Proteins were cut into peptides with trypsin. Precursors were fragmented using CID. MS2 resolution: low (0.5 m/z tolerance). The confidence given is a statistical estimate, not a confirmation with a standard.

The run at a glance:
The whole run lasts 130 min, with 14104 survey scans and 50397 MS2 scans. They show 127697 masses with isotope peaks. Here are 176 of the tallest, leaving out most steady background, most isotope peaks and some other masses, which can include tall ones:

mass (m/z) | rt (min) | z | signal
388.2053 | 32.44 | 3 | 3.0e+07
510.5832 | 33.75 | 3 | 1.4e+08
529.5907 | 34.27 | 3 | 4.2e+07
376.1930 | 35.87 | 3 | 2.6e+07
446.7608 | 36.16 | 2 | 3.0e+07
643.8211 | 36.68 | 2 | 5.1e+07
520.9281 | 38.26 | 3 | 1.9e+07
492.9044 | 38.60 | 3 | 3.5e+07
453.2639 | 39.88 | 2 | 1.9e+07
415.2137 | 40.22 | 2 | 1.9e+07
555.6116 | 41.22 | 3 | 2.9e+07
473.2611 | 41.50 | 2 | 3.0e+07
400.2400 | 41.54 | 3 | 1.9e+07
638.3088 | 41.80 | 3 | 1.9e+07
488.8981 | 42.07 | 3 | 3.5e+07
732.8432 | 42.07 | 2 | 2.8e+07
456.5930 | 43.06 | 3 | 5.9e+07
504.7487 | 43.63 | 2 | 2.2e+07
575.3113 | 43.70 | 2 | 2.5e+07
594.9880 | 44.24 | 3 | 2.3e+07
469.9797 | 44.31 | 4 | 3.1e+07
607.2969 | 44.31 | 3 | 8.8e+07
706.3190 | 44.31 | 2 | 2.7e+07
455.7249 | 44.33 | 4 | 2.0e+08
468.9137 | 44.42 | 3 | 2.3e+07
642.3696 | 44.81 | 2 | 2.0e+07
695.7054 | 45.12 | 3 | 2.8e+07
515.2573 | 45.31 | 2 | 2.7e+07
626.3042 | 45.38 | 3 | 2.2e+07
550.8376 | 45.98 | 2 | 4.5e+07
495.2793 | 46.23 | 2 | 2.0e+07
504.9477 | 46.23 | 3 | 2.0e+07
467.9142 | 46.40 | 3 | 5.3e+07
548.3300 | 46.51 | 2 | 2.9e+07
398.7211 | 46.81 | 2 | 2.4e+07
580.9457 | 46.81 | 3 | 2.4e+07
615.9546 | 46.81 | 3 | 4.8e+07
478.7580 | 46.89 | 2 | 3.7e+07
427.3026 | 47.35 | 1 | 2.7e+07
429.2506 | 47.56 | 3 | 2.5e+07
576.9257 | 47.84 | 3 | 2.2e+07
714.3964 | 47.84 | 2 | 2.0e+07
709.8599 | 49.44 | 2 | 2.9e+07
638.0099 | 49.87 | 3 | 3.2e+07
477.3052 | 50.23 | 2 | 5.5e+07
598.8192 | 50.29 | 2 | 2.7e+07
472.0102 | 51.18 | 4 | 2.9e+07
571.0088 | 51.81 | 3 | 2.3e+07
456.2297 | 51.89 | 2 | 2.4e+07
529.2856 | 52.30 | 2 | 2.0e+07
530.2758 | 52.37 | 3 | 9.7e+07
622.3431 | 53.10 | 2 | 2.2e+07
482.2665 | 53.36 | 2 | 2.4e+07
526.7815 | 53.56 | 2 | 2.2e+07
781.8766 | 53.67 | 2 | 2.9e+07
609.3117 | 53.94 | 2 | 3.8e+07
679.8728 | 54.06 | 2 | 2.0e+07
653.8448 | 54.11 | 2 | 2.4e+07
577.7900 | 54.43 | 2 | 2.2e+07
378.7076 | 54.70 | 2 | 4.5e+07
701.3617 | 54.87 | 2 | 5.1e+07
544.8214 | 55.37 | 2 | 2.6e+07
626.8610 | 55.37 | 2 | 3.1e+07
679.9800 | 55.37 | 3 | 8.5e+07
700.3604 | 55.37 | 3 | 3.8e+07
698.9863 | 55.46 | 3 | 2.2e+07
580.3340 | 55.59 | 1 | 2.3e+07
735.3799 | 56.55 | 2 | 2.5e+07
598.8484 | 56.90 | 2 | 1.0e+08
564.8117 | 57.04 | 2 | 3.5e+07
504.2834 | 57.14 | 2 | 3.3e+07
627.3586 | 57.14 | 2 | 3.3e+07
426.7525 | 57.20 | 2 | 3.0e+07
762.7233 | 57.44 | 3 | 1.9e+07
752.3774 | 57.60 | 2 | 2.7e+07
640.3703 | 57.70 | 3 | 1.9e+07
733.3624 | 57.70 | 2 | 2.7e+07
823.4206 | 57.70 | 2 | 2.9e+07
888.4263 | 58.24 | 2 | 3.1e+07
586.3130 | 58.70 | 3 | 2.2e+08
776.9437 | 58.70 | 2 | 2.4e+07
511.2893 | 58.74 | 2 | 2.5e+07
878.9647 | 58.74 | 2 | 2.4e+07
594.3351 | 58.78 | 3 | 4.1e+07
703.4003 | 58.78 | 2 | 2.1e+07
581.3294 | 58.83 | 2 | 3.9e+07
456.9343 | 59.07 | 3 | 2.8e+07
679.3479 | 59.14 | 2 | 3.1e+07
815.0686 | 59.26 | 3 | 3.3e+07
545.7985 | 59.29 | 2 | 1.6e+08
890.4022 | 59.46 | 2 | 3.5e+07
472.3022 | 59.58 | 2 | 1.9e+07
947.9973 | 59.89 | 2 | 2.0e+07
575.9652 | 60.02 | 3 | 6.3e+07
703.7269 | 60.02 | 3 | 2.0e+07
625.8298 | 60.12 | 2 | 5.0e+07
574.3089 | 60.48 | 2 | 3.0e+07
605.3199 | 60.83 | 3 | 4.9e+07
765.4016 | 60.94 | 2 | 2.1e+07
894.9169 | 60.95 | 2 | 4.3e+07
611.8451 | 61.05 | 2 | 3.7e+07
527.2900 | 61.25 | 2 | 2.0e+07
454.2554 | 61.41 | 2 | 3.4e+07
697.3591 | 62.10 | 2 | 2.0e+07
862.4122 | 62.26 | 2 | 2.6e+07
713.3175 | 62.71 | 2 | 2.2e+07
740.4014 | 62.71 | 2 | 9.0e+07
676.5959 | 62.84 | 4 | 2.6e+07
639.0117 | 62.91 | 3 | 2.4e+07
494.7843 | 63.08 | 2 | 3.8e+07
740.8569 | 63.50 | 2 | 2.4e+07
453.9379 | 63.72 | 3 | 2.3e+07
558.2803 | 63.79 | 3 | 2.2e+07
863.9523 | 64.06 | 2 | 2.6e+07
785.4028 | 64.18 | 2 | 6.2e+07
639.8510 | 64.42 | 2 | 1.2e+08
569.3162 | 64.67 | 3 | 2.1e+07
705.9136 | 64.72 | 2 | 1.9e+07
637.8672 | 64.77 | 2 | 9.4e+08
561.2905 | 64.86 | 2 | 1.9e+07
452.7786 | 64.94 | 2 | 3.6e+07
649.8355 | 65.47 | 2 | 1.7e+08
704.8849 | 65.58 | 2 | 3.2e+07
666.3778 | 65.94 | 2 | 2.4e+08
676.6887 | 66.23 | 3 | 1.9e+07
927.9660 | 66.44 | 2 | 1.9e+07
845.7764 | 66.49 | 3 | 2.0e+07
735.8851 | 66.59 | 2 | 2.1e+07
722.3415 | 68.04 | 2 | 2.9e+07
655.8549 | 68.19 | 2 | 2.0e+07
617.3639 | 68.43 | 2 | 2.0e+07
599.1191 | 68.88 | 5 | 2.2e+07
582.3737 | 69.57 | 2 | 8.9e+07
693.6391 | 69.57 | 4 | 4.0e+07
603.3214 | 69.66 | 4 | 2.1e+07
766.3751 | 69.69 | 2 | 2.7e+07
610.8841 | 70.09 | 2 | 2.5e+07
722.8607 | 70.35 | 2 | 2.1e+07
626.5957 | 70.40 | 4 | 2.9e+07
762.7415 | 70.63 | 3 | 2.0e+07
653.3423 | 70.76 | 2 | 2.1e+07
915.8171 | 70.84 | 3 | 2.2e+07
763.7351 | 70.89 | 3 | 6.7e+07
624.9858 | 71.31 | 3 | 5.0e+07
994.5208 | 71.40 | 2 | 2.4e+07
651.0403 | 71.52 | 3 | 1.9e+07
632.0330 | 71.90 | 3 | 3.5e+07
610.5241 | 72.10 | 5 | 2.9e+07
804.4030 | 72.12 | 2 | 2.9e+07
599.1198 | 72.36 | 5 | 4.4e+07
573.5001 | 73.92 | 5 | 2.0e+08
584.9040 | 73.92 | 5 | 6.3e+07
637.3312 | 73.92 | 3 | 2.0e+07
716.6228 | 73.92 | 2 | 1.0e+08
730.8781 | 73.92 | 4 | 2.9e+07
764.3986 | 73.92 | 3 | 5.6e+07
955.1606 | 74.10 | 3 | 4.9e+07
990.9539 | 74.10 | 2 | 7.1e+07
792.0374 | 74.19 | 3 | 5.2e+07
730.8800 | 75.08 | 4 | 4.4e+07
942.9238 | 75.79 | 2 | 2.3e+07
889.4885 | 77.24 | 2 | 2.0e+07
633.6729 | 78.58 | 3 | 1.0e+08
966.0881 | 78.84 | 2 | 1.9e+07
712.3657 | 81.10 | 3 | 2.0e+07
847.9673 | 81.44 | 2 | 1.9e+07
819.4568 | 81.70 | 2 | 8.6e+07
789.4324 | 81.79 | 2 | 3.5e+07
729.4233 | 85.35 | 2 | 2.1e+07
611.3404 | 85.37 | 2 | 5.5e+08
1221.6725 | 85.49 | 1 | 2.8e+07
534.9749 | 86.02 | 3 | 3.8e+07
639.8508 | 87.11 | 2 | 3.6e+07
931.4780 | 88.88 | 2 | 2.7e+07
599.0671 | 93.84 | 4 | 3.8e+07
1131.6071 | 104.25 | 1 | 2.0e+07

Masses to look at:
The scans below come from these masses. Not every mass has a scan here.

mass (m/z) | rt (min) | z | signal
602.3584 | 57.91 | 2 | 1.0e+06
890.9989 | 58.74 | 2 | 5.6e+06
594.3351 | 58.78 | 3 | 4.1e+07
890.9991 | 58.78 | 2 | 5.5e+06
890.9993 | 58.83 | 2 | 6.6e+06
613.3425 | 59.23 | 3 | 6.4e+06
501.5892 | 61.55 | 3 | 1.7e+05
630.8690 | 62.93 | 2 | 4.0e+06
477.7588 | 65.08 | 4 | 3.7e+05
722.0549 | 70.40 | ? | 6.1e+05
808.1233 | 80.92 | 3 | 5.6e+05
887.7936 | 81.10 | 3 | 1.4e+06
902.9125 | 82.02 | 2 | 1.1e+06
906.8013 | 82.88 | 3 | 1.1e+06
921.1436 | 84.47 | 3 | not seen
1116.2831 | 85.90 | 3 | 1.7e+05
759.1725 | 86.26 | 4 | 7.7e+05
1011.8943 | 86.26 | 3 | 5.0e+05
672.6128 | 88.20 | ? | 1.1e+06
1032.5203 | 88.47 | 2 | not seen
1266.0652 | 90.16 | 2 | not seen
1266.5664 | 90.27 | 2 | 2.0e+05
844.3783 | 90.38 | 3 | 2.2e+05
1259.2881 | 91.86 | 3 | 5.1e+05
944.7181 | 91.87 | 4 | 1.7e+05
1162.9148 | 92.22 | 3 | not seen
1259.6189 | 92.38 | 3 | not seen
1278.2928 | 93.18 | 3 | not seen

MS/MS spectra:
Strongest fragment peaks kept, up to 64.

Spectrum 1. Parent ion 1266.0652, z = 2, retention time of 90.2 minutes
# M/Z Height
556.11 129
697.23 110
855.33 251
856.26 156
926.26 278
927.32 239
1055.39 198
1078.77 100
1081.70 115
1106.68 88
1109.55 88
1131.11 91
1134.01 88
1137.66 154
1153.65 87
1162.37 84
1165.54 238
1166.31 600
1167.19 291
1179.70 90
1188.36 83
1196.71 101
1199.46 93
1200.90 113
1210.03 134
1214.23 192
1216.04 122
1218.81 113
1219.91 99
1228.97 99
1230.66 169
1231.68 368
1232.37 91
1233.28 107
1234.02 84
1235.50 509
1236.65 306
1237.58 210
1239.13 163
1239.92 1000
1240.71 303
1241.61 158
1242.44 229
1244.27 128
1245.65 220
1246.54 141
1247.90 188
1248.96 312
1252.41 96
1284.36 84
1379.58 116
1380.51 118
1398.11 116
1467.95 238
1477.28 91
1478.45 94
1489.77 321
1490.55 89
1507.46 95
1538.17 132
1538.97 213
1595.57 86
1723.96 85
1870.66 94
Peak assignments: 556.11 = y4, 855.33 = y7, 926.26 = y8, 1055.39 = y9, 1379.58 = y12, 1595.57 = y14, 1137.66 = y20²⁺, 1230.66 = y21²⁺, 856.26 = y7 isotope, 1380.51 = y12 isotope
Sequence: AWGSEMNC[Carbamidomethyl]DTNPLEAGLEYFVK
Assignment confidence: 90%

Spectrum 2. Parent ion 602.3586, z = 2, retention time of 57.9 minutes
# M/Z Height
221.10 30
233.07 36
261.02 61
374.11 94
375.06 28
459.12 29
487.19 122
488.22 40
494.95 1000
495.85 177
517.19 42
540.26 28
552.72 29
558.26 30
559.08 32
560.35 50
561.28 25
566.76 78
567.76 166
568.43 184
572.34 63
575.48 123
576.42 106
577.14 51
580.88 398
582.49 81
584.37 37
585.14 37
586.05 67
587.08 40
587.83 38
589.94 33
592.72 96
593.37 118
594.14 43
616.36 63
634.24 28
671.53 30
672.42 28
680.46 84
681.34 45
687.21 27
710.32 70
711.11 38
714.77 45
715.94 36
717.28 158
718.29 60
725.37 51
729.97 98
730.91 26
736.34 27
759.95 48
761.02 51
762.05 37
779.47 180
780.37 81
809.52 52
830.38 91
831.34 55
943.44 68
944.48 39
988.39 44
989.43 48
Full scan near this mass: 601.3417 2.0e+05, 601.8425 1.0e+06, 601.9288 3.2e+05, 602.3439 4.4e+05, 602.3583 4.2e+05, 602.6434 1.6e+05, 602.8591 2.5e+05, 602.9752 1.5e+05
Peak assignments: 517.19 = y4, 717.28 = y6, 830.38 = y7, 943.44 = y8, 261.02 = b2, 374.11 = b3, 487.19 = b4, 687.21 = b6, 233.07 = a2, 459.12 = a4, 593.37 = parent-H2O²⁺, 375.06 = b3 isotope, 488.22 = b4 isotope, 718.29 = y6 isotope, 831.34 = y7 isotope, 944.48 = y8 isotope
Sequence: PYLLISTQIR
Assignment confidence: 90%

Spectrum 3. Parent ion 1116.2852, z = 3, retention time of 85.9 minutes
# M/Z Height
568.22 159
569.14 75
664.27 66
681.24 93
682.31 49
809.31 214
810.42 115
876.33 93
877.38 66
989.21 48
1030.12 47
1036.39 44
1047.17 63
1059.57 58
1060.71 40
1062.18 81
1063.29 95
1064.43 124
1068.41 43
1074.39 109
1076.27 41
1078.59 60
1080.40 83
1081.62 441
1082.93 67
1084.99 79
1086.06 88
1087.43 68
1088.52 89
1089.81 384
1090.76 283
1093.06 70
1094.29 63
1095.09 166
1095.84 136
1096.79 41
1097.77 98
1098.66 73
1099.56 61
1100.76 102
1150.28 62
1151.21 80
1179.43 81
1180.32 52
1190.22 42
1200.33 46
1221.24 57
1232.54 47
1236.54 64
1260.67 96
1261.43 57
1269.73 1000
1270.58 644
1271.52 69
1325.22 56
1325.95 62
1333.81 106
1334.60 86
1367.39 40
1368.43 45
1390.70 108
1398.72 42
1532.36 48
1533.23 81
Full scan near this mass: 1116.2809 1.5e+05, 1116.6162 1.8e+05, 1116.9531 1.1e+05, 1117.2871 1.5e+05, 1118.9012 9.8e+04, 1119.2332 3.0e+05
Peak assignments: 876.33 = y10, 1088.52 = y12, 1221.24 = y24²⁺, 1269.73 = y25²⁺, 1333.81 = y26²⁺, 1390.70 = y27²⁺, 1532.36 = y30²⁺, 568.22 = b5, 681.24 = b6, 809.31 = b7, 1179.43 = b21²⁺, 1260.67 = y25-H2O²⁺, 664.27 = b6-NH3, 569.14 = b5 isotope, 682.31 = b6 isotope, 810.42 = b7 isotope, 877.38 = y10 isotope
Sequence: [Carbamidomethyl]-ILGNLLQPPNERPELPSGLYVLGLTGISGSGK
Assignment confidence: 35%

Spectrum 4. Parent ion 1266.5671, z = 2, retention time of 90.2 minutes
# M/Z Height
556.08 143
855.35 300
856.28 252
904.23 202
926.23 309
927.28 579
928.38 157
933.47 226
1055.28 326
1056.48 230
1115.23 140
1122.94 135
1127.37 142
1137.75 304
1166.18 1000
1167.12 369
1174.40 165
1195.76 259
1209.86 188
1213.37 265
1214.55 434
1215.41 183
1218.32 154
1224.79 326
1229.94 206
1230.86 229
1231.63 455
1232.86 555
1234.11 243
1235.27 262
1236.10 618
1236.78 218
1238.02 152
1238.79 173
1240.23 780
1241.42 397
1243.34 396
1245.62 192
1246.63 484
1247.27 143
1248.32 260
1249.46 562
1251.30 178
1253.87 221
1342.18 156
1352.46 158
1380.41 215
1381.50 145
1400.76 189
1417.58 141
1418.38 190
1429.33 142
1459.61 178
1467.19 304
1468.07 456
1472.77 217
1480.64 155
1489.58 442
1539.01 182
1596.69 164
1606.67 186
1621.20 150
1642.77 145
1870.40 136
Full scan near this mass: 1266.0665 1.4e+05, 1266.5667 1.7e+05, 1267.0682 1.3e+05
Peak assignments: 556.08 = y4, 855.35 = y7, 926.23 = y8, 1055.28 = y9, 1480.64 = y13, 1137.75 = y20²⁺, 1248.32 = b11-H2O or y11-NH3
Sequence: AWGSEMNC[Carbamidomethyl]DTNPLEAGLEYFVK with an M+1 precursor
Assignment confidence: 65%

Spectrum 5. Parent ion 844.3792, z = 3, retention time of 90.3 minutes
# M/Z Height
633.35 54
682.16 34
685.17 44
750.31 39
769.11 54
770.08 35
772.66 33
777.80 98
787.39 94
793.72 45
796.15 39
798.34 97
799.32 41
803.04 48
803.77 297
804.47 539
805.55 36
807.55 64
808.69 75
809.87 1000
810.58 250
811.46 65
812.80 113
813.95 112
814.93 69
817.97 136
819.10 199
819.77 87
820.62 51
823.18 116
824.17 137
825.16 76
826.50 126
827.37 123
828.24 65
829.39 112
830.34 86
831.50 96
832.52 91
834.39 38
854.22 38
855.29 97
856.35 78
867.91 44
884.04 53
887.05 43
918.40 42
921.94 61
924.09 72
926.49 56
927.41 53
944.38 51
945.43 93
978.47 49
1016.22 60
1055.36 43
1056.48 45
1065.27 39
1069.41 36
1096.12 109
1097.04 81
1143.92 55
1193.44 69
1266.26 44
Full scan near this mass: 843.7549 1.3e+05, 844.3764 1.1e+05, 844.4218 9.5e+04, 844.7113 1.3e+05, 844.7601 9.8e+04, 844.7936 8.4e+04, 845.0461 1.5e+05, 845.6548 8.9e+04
Peak assignments: 798.34 = y6, 855.29 = y7, 633.35 = y11²⁺, 803.77 = b14²⁺, 799.32 = y6 isotope
Sequence: AWGSEMNC[Carbamidomethyl]DTNPLEAGLEYFVK
Assignment confidence: 90%

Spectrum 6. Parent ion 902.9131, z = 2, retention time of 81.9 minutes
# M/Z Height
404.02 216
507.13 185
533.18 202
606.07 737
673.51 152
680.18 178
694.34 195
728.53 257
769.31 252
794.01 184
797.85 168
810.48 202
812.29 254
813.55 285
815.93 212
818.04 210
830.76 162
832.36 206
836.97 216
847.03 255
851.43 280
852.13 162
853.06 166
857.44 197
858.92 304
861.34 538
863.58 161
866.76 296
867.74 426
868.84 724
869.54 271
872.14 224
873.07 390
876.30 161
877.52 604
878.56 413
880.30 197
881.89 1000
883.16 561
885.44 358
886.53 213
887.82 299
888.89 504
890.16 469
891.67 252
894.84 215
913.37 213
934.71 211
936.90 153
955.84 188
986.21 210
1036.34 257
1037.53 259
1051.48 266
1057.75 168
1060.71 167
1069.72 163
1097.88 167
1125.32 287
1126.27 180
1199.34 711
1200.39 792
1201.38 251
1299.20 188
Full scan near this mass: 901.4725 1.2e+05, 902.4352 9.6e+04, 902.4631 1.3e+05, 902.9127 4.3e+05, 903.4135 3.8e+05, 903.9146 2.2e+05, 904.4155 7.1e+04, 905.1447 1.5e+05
Peak assignments: 404.02 = y3, 533.18 = y4, 680.18 = y5, 1036.34 = y8, 1199.34 = y9, 507.13 = b4, 606.07 = b5, 769.31 = b6, 1125.32 = b9, 880.30 = b7-H2O, 1126.27 = b9 isotope
Sequence: [Carbamidomethyl]-YDGNVYENLFEWAK
Assignment confidence: 35%

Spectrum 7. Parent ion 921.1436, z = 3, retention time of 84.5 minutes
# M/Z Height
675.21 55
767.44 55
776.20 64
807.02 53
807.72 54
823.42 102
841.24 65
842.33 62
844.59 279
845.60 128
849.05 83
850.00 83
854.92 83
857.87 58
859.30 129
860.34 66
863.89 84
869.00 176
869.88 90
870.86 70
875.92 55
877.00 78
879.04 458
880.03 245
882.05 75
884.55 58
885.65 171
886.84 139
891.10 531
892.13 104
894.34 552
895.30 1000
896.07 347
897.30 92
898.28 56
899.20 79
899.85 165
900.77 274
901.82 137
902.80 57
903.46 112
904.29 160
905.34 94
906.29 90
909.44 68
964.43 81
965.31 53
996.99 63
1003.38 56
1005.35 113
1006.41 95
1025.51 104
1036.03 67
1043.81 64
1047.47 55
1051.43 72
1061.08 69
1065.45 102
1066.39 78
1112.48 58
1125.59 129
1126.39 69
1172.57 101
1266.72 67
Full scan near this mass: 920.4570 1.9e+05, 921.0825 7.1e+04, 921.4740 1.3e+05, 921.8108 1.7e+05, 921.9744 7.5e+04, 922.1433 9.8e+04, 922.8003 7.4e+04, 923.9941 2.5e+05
Peak assignments: 964.43 = y9, 1065.45 = y10, 879.04 = y16²⁺, 1125.59 = y20²⁺, 1005.35 = b8, 767.44 = b13²⁺, 849.05 = b14²⁺, 899.85 = b15²⁺, 1172.57 = b20²⁺, 965.31 = y9 isotope, 1066.39 = y10 isotope
Sequence: [Carbamidomethyl]-ILEVYTTQPGVQFYTGNFLDGTLK
Assignment confidence: 35%

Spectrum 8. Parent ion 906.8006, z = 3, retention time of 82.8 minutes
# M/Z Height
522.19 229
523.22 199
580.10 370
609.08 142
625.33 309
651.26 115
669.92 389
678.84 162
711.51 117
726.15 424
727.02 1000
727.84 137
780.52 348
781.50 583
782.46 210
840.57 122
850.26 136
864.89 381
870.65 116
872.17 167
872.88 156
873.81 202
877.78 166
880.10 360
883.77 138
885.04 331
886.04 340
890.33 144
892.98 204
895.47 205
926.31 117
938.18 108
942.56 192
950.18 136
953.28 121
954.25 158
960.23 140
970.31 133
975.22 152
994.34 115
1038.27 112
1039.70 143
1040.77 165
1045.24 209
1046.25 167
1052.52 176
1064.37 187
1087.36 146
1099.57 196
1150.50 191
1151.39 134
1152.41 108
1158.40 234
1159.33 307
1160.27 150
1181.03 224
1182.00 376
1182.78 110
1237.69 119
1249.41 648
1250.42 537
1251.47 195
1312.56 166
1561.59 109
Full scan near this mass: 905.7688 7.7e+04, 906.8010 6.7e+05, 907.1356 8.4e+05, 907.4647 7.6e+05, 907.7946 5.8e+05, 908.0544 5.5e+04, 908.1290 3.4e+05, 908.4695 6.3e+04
Peak assignments: 711.51 = y5, 1038.27 = y8, 1249.41 = y10, 625.33 = y10²⁺, 780.52 = y13²⁺, 1045.24 = b8, 1158.40 = b9, 580.10 = b9²⁺, 678.84 = b11²⁺, 1159.33 = b19²⁺, 669.92 = b11-H2O²⁺, 1150.50 = b19-H2O²⁺, 1046.25 = b8 isotope, 1250.42 = y10 isotope
Sequence: [Carbamidomethyl]-FRENVQDVLPTLPNPDDYFLLR
Assignment confidence: 30%

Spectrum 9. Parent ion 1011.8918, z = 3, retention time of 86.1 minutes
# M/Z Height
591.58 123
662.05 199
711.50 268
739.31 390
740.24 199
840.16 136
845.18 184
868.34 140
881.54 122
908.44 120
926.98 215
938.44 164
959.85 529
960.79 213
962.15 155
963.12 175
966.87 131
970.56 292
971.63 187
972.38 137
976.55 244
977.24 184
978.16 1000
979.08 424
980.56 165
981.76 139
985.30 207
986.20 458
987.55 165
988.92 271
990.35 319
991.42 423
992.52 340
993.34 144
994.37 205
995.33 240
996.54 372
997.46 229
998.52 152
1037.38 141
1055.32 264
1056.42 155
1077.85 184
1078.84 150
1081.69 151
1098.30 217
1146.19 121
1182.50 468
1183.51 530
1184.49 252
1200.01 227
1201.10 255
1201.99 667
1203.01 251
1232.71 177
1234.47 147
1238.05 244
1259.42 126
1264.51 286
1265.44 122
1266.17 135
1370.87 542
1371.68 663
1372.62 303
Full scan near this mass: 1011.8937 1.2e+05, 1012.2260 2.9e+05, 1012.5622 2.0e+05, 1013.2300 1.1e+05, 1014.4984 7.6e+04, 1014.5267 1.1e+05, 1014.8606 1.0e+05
Peak assignments: 739.31 = y7, 938.44 = y9, 1182.50 = y11, 990.35 = y19²⁺, 1200.01 = y23²⁺, 1370.87 = y26²⁺, 840.16 = b7, 1055.32 = b9, 711.50 = b13²⁺, 1037.38 = b9-H2O, 1234.47 = b11-NH3, 740.24 = y7 isotope, 1056.42 = b9 isotope
Sequence: [Carbamidomethyl]-HVNVEGFSQPVAVFLGIPFAKPPLGSLR
Assignment confidence: 25%
Close rivals: H[Carbamidomethyl]VNVEGFSQPVAVFLGIPFAKPPLGSLR 10%
Too few site-determining ions to place the modification firmly.

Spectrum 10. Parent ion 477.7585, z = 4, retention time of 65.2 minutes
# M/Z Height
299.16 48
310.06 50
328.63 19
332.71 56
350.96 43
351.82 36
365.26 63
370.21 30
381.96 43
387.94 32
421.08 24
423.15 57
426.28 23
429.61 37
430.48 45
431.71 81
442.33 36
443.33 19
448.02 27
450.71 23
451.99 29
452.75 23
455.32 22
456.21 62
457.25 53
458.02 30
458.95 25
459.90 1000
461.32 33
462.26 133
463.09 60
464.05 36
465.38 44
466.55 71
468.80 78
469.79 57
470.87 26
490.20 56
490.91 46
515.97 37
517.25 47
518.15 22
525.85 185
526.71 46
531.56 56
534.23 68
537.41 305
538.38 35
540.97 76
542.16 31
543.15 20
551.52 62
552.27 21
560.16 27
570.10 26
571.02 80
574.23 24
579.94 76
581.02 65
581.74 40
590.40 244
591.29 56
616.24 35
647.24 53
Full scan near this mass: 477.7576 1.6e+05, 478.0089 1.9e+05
Peak assignments: 525.85 = y8²⁺, 590.40 = y9²⁺, 431.71 = y10³⁺, 537.41 = y13³⁺, 299.16 = b2
Sequence: [Carbamidomethyl]-LKPGYLEATVDWFRR
Assignment confidence: 75%
Close rivals: LK[Carbamidomethyl]PGYLEATVDWFRR 5%
Too few site-determining ions to place the modification firmly.

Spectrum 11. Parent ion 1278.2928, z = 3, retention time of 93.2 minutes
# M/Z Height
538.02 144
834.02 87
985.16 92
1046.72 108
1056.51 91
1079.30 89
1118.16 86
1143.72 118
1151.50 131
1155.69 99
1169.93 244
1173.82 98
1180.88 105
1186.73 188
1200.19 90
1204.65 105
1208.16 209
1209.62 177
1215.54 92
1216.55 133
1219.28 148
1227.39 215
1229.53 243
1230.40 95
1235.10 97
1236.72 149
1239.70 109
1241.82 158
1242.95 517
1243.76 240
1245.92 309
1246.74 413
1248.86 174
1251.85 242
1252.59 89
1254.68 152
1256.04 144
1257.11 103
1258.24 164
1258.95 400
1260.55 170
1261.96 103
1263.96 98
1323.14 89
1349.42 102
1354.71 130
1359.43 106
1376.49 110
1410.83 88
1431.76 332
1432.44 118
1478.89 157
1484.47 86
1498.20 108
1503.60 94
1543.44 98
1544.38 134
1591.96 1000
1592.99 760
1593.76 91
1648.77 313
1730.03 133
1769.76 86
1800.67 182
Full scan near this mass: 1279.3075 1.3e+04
Peak assignments: 1227.39 = y10, 1258.95 = y21²⁺, 1543.44 = y27²⁺, 1591.96 = y28²⁺, 1648.77 = y29²⁺, 1730.03 = y30²⁺, 1260.55 = b11, 1246.74 = b22²⁺, 1800.67 = b31²⁺, 1209.62 = y10-H2O or b21-H2O²⁺, 1484.47 = y13 or b26²⁺
Sequence: [Carbamidomethyl]-FAVYLPPQAESGKC[Carbamidomethyl]PALYWLSGLTC[Carbamidomethyl]TEQNFISK
Assignment confidence: 40%

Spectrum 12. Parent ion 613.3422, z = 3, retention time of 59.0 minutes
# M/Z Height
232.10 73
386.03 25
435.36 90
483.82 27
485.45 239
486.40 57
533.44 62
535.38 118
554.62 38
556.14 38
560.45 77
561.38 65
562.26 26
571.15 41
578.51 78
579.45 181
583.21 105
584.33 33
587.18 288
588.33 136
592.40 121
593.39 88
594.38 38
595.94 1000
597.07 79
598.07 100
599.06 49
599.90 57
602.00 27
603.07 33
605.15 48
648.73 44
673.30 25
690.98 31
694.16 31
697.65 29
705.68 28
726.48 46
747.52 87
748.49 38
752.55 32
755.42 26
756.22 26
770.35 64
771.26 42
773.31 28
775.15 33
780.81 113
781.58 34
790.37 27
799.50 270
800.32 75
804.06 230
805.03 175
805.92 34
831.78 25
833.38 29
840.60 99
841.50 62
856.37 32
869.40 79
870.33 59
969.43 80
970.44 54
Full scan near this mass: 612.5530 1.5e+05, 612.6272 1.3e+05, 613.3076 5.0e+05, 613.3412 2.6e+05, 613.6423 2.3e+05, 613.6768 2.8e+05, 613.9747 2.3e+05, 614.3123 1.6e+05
Peak assignments: 232.10 = y2, 587.18 = y5, 773.31 = y7, 969.43 = y9, 485.45 = y9²⁺, 592.40 = y11²⁺, 556.14 = b5, 770.35 = b7, 869.40 = b8, 435.36 = b8²⁺, 483.82 = b9²⁺, 690.98 = b13²⁺, 747.52 = b14²⁺, 583.21 = y11-H2O²⁺, 804.06 = b15²⁺ or y16-H2O²⁺, 588.33 = y5 isotope, 771.26 = b7 isotope, 970.44 = y9 isotope
Sequence: [Carbamidomethyl]-RTGAIVDVPVGEELLGR
Assignment confidence: 60%
Close rivals: RTGAIVD[Carbamidomethyl]VPVGEELLGR 10%
Too few site-determining ions to place the modification firmly.

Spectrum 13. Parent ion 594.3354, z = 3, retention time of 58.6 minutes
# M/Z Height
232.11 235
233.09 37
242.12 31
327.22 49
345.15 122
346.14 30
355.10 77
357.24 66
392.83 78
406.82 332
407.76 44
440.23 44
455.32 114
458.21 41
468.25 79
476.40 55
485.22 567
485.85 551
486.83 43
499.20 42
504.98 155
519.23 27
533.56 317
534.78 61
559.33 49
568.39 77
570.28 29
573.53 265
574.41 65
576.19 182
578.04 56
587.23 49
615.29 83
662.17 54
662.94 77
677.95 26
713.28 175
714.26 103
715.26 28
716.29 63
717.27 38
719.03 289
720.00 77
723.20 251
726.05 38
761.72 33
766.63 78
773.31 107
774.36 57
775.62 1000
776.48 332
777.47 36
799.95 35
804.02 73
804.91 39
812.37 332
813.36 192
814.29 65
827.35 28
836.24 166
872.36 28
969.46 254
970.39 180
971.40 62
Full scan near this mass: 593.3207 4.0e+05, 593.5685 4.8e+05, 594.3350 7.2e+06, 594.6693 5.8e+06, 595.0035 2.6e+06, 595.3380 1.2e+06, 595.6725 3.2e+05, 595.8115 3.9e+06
Peak assignments: 232.11 = y2, 345.15 = y3, 458.21 = y4, 587.23 = y5, 716.29 = y6, 773.31 = y7, 872.36 = y8, 969.46 = y9, 485.22 = y9²⁺, 499.20 = b5, 713.28 = b7, 812.37 = b8, 406.82 = b8²⁺, 455.32 = b9²⁺, 504.98 = b10²⁺, 533.56 = b11²⁺, 719.03 = b14²⁺, 775.62 = b15²⁺, 440.23 = y4-H2O, 714.26 = b7 isotope, 717.27 = y6 isotope, 774.36 = y7 isotope, 813.36 = b8 isotope, 970.39 = y9 isotope
Sequence: RTGAIVDVPVGEELLGR
Assignment confidence: 99%

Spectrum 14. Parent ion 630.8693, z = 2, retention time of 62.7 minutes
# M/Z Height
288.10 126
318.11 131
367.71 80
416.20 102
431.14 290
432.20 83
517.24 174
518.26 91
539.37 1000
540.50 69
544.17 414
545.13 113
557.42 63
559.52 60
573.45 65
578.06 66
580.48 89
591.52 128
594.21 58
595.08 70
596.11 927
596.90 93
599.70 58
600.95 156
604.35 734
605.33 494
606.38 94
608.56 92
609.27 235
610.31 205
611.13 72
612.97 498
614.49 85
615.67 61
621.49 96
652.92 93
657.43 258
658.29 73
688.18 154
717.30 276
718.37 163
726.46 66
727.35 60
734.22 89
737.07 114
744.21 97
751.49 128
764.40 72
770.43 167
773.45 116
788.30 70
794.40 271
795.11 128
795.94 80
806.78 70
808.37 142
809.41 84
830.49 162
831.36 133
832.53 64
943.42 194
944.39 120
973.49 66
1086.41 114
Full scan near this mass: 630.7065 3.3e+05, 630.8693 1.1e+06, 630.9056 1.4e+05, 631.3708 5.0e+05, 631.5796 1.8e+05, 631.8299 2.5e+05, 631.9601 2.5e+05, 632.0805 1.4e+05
Compared with scan 2, this peptide measures about 57.02 Da heavier. The peaks in common include scan 2's y4, y6, y7 and y8. Shifted by that mass: scan 2's b2 to 318.11, b3 to 431.14, b4 to 544.17, b6 to 744.21.
Peak assignments: 288.10 = y2, 416.20 = y3, 517.24 = y4, 604.35 = y5, 717.30 = y6, 830.49 = y7, 943.42 = y8, 318.11 = b2, 431.14 = b3, 544.17 = b4, 657.43 = b5, 744.21 = b6, 973.49 = b8, 1086.41 = b9, 726.46 = b6-H2O, 432.20 = b3 isotope, 545.13 = b4 isotope, 658.29 = b5 isotope, 718.37 = y6 isotope, 944.39 = y8 isotope
Sequence: [Carbamidomethyl]-PYLLISTQIR
Assignment confidence: 75%

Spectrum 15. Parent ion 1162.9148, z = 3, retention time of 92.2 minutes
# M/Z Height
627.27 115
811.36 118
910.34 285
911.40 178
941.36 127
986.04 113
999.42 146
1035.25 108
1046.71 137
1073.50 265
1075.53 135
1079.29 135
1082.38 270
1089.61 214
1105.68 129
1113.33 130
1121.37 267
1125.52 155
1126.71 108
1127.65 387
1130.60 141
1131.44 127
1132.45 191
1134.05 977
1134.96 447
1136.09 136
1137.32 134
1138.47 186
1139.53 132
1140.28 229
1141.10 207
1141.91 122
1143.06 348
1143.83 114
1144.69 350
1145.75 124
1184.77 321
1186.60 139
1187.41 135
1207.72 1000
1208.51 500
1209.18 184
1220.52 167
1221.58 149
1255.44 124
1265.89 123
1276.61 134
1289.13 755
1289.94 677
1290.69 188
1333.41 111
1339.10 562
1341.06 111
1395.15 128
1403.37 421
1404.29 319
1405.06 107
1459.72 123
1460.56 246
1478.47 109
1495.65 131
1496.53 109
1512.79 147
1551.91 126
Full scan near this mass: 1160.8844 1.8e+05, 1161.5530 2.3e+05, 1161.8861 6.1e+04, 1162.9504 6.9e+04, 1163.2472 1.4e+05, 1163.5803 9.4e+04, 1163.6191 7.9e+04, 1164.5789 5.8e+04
Peak assignments: 986.04 = y17²⁺, 1134.05 = y20²⁺, 1207.72 = y21²⁺, 1289.13 = y22²⁺, 1339.10 = y23²⁺, 1403.37 = y24²⁺, 1459.72 = y25²⁺, 1495.65 = y26²⁺, 1551.91 = y27²⁺, 811.36 = b8, 910.34 = b9, 1073.50 = b10, 1220.52 = b11, 911.40 = b9 isotope, 1221.58 = b11 isotope
Sequence: DVGILALEVYFPAQYVDQTDLEKFN[Deamidated]NVEAGK
Assignment confidence: 35%
Close rivals: DVGILALEVYFPAQYVDQTDLEKFNN[Deamidated]VEAGK 35%; DVGILALEVYFPAQYVDQ[Deamidated]TDLEKFNNVEAGK 10%
Too few site-determining ions to place the modification firmly.

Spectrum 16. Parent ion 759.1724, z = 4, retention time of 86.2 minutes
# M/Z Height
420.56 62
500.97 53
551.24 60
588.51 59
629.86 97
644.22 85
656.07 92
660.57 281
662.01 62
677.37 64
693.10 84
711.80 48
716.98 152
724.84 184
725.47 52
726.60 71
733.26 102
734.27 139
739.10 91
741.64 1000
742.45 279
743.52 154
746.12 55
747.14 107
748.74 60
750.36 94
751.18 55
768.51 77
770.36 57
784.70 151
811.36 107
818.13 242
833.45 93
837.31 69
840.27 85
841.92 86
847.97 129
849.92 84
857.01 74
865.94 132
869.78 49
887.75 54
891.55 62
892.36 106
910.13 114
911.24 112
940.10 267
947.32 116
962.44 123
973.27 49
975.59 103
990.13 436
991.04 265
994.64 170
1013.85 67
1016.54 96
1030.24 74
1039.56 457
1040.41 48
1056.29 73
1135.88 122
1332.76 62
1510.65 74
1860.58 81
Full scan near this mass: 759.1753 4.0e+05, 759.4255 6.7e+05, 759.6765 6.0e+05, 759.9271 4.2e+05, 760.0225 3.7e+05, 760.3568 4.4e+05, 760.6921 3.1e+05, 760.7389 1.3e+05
Peak assignments: 733.26 = y14²⁺, 857.01 = y16²⁺, 892.36 = y17²⁺, 990.13 = y19²⁺, 660.57 = y19³⁺, 947.32 = y27³⁺, 693.10 = b6, 840.27 = b7, 420.56 = b7²⁺, 662.01 = b12²⁺, 784.70 = b14²⁺, 841.92 = b15²⁺, 1039.56 = b19-H2O²⁺, 847.97 = y16-NH3²⁺ or y16-H2O²⁺
Sequence: [Carbamidomethyl]-HVNVEGFSQPVAVFLGIPFAKPPLGSLR
Assignment confidence: 25%
Close rivals: H[Carbamidomethyl]VNVEGFSQPVAVFLGIPFAKPPLGSLR 10%
Too few site-determining ions to place the modification firmly.

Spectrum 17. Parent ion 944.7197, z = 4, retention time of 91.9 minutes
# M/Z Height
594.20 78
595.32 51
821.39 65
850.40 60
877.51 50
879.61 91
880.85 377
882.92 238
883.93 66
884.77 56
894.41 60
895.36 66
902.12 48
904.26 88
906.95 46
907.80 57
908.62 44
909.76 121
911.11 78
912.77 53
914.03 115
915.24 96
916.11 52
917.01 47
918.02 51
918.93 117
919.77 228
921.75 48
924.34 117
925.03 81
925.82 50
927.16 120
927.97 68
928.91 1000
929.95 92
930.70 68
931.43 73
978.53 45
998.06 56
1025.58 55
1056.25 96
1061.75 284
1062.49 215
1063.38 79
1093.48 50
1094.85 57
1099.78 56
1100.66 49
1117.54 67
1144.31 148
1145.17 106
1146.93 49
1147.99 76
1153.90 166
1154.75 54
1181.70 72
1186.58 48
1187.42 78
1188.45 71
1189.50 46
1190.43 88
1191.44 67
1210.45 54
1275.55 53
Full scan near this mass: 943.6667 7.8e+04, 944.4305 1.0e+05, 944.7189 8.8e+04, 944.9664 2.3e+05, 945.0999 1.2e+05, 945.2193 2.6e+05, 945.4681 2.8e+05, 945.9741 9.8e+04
Peak assignments: 1061.75 = y28³⁺, 1153.90 = y30³⁺, 594.20 = b5, 1190.43 = b21²⁺
Sequence: FAVYLPPQAESGKC[Carbamidomethyl]PALYWLSGLTC[Carbamidomethyl]TEQNFISK
Assignment confidence: 90%

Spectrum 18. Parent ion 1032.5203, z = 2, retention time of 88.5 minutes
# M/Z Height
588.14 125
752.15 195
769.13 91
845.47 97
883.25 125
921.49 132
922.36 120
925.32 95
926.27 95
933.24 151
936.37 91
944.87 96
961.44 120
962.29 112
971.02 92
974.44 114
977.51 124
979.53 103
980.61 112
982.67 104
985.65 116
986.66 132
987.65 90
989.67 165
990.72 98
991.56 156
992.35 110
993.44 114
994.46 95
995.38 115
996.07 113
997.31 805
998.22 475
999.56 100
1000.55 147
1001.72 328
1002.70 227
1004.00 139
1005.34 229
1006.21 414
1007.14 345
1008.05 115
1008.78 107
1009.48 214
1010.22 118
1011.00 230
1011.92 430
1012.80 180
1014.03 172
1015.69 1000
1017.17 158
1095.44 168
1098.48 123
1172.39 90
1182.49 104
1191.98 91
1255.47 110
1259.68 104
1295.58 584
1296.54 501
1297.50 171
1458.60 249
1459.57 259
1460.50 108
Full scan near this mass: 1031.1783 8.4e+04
Peak assignments: nothing assigned
Sequence: unknown

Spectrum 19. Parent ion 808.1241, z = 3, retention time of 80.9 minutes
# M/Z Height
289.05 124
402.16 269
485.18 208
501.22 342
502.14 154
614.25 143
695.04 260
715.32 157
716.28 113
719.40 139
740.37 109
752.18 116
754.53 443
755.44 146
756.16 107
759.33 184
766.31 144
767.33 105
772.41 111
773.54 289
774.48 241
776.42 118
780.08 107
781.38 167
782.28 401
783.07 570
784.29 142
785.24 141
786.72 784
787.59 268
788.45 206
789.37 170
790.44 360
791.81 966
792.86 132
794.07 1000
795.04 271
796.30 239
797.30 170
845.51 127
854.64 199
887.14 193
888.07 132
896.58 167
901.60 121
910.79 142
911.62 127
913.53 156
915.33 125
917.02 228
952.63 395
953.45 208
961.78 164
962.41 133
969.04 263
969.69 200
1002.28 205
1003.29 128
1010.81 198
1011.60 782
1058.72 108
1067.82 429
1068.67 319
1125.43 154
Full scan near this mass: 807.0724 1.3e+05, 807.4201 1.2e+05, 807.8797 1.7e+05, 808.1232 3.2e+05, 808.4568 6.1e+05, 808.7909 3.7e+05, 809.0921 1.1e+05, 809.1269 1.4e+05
Peak assignments: 289.05 = y2, 402.16 = y3, 501.22 = y4, 614.25 = y5, 715.32 = y6, 754.53 = b14²⁺, 854.64 = b16²⁺, 961.78 = b18²⁺, 1067.82 = b20²⁺, 952.63 = b18-H2O²⁺, 502.14 = y4 isotope
Sequence: [Carbamidomethyl]-KPLVIIAEDVDGEALSTLVLNR
Assignment confidence: 30%

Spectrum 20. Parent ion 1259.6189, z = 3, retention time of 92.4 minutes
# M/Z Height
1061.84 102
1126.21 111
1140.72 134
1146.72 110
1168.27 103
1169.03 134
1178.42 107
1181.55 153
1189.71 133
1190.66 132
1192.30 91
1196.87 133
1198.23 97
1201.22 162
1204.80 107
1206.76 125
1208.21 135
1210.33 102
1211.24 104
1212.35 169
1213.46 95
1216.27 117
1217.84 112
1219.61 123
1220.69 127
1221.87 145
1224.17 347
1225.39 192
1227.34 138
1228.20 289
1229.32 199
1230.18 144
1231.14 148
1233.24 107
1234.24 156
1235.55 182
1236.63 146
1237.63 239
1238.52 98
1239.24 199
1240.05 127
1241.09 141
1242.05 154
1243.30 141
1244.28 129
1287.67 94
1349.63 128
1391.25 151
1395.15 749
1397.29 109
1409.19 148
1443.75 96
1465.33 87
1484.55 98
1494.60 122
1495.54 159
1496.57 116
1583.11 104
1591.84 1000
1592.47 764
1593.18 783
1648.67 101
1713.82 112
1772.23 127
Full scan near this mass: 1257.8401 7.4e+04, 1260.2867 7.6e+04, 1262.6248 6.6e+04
Peak assignments: 1484.55 = y13, 1395.15 = y24²⁺, 1591.84 = y28²⁺, 1146.72 = b20²⁺
Sequence: FAVYLPPQAESGKC[Carbamidomethyl]PALYWLSGLTC[Carbamidomethyl]TEQNFISK with an M+1 precursor
Assignment confidence: 25%
Close rivals: FAVYLPPQ[Deamidated]AESGKC[Carbamidomethyl]PALYWLSGLTC[Carbamidomethyl]TEQNFISK 15%
The 1 Da shift has two readings: isotope or deamidation.

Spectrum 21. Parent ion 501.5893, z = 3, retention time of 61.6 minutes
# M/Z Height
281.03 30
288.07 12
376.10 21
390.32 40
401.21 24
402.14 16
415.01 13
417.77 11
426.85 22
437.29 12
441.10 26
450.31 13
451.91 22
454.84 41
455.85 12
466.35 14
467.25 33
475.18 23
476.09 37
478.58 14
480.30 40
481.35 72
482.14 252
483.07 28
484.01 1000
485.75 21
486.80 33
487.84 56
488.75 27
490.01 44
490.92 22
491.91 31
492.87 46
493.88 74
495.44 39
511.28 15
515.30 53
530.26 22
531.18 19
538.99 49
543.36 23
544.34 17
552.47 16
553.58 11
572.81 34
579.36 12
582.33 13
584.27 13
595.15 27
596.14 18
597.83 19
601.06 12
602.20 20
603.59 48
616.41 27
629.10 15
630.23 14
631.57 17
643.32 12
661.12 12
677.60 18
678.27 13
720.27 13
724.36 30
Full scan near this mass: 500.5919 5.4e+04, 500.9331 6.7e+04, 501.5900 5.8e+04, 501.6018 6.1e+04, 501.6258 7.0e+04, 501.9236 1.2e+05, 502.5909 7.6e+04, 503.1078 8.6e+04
Peak assignments: 482.14 = y3, 595.15 = y4, 724.36 = y5, 483.07 = y3 isotope
Sequence: FKDIFQEIYD[Carbamidomethyl]K
Assignment confidence: 40%

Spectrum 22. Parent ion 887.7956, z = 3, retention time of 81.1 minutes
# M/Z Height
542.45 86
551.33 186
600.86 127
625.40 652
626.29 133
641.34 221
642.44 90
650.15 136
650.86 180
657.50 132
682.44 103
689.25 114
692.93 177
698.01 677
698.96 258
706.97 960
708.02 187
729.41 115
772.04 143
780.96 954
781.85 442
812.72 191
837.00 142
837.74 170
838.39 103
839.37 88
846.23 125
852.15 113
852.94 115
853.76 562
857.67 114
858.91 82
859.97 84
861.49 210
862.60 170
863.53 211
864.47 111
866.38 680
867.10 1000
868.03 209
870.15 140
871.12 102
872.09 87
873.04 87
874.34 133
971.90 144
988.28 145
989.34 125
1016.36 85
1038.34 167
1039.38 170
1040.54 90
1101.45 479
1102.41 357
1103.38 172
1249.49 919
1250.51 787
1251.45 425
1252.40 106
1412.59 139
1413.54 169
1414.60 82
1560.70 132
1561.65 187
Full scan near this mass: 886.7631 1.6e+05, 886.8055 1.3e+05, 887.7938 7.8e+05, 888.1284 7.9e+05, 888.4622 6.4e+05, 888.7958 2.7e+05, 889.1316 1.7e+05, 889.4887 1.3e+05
Peak assignments: 1038.34 = y8, 1249.49 = y10, 625.40 = y10²⁺, 1560.70 = y13, 780.96 = y13²⁺, 837.74 = y14²⁺, 1101.45 = b9, 551.33 = b9²⁺, 1412.59 = b12, 706.97 = b12²⁺, 812.72 = b14²⁺, 641.34 = b11-H2O²⁺, 698.01 = b12-H2O²⁺, 852.15 = b15-H2O²⁺, 1102.41 = b9 isotope, 1250.51 = y10 isotope
Sequence: FRENVQDVLPTLPNPDDYFLLR
Assignment confidence: 60%

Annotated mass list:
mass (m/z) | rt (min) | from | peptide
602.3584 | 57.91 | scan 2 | PYLLISTQIR
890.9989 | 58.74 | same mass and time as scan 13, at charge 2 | RTGAIVDVPVGEELLGR
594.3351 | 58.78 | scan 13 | RTGAIVDVPVGEELLGR
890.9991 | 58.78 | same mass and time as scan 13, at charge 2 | RTGAIVDVPVGEELLGR
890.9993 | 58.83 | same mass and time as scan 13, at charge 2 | RTGAIVDVPVGEELLGR
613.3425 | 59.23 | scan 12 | [Carbamidomethyl]-RTGAIVDVPVGEELLGR (uncertain)
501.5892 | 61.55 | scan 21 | FKDIFQEIYD[Carbamidomethyl]K (only a guess)
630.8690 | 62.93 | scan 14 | [Carbamidomethyl]-PYLLISTQIR (uncertain)
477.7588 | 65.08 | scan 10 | [Carbamidomethyl]-LKPGYLEATVDWFRR (site uncertain)
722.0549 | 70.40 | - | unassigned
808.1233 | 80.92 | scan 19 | [Carbamidomethyl]-KPLVIIAEDVDGEALSTLVLNR (only a guess)
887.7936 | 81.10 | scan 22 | FRENVQDVLPTLPNPDDYFLLR (uncertain)
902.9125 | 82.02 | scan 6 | [Carbamidomethyl]-YDGNVYENLFEWAK (only a guess)
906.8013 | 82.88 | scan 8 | [Carbamidomethyl]-FRENVQDVLPTLPNPDDYFLLR (only a guess)
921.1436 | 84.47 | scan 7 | [Carbamidomethyl]-ILEVYTTQPGVQFYTGNFLDGTLK (only a guess)
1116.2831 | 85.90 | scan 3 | [Carbamidomethyl]-ILGNLLQPPNERPELPSGLYVLGLTGISGSGK (only a guess)
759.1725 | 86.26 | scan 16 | [Carbamidomethyl]-HVNVEGFSQPVAVFLGIPFAKPPLGSLR (only a guess)
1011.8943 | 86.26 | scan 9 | [Carbamidomethyl]-HVNVEGFSQPVAVFLGIPFAKPPLGSLR (only a guess)
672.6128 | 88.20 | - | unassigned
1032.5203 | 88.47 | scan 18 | unassigned
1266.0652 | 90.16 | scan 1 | AWGSEMNC[Carbamidomethyl]DTNPLEAGLEYFVK
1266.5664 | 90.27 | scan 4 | AWGSEMNC[Carbamidomethyl]DTNPLEAGLEYFVK with an M+1 precursor (uncertain)
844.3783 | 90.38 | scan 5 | AWGSEMNC[Carbamidomethyl]DTNPLEAGLEYFVK
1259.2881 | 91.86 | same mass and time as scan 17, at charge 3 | FAVYLPPQAESGKC[Carbamidomethyl]PALYWLSGLTC[Carbamidomethyl]TEQNFISK
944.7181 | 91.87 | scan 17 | FAVYLPPQAESGKC[Carbamidomethyl]PALYWLSGLTC[Carbamidomethyl]TEQNFISK
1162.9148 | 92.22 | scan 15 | DVGILALEVYFPAQYVDQTDLEKFN[Deamidated]NVEAGK (only a guess)
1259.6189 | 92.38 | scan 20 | FAVYLPPQAESGKC[Carbamidomethyl]PALYWLSGLTC[Carbamidomethyl]TEQNFISK with an M+1 precursor (only a guess)
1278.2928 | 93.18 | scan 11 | [Carbamidomethyl]-FAVYLPPQAESGKC[Carbamidomethyl]PALYWLSGLTC[Carbamidomethyl]TEQNFISK (only a guess)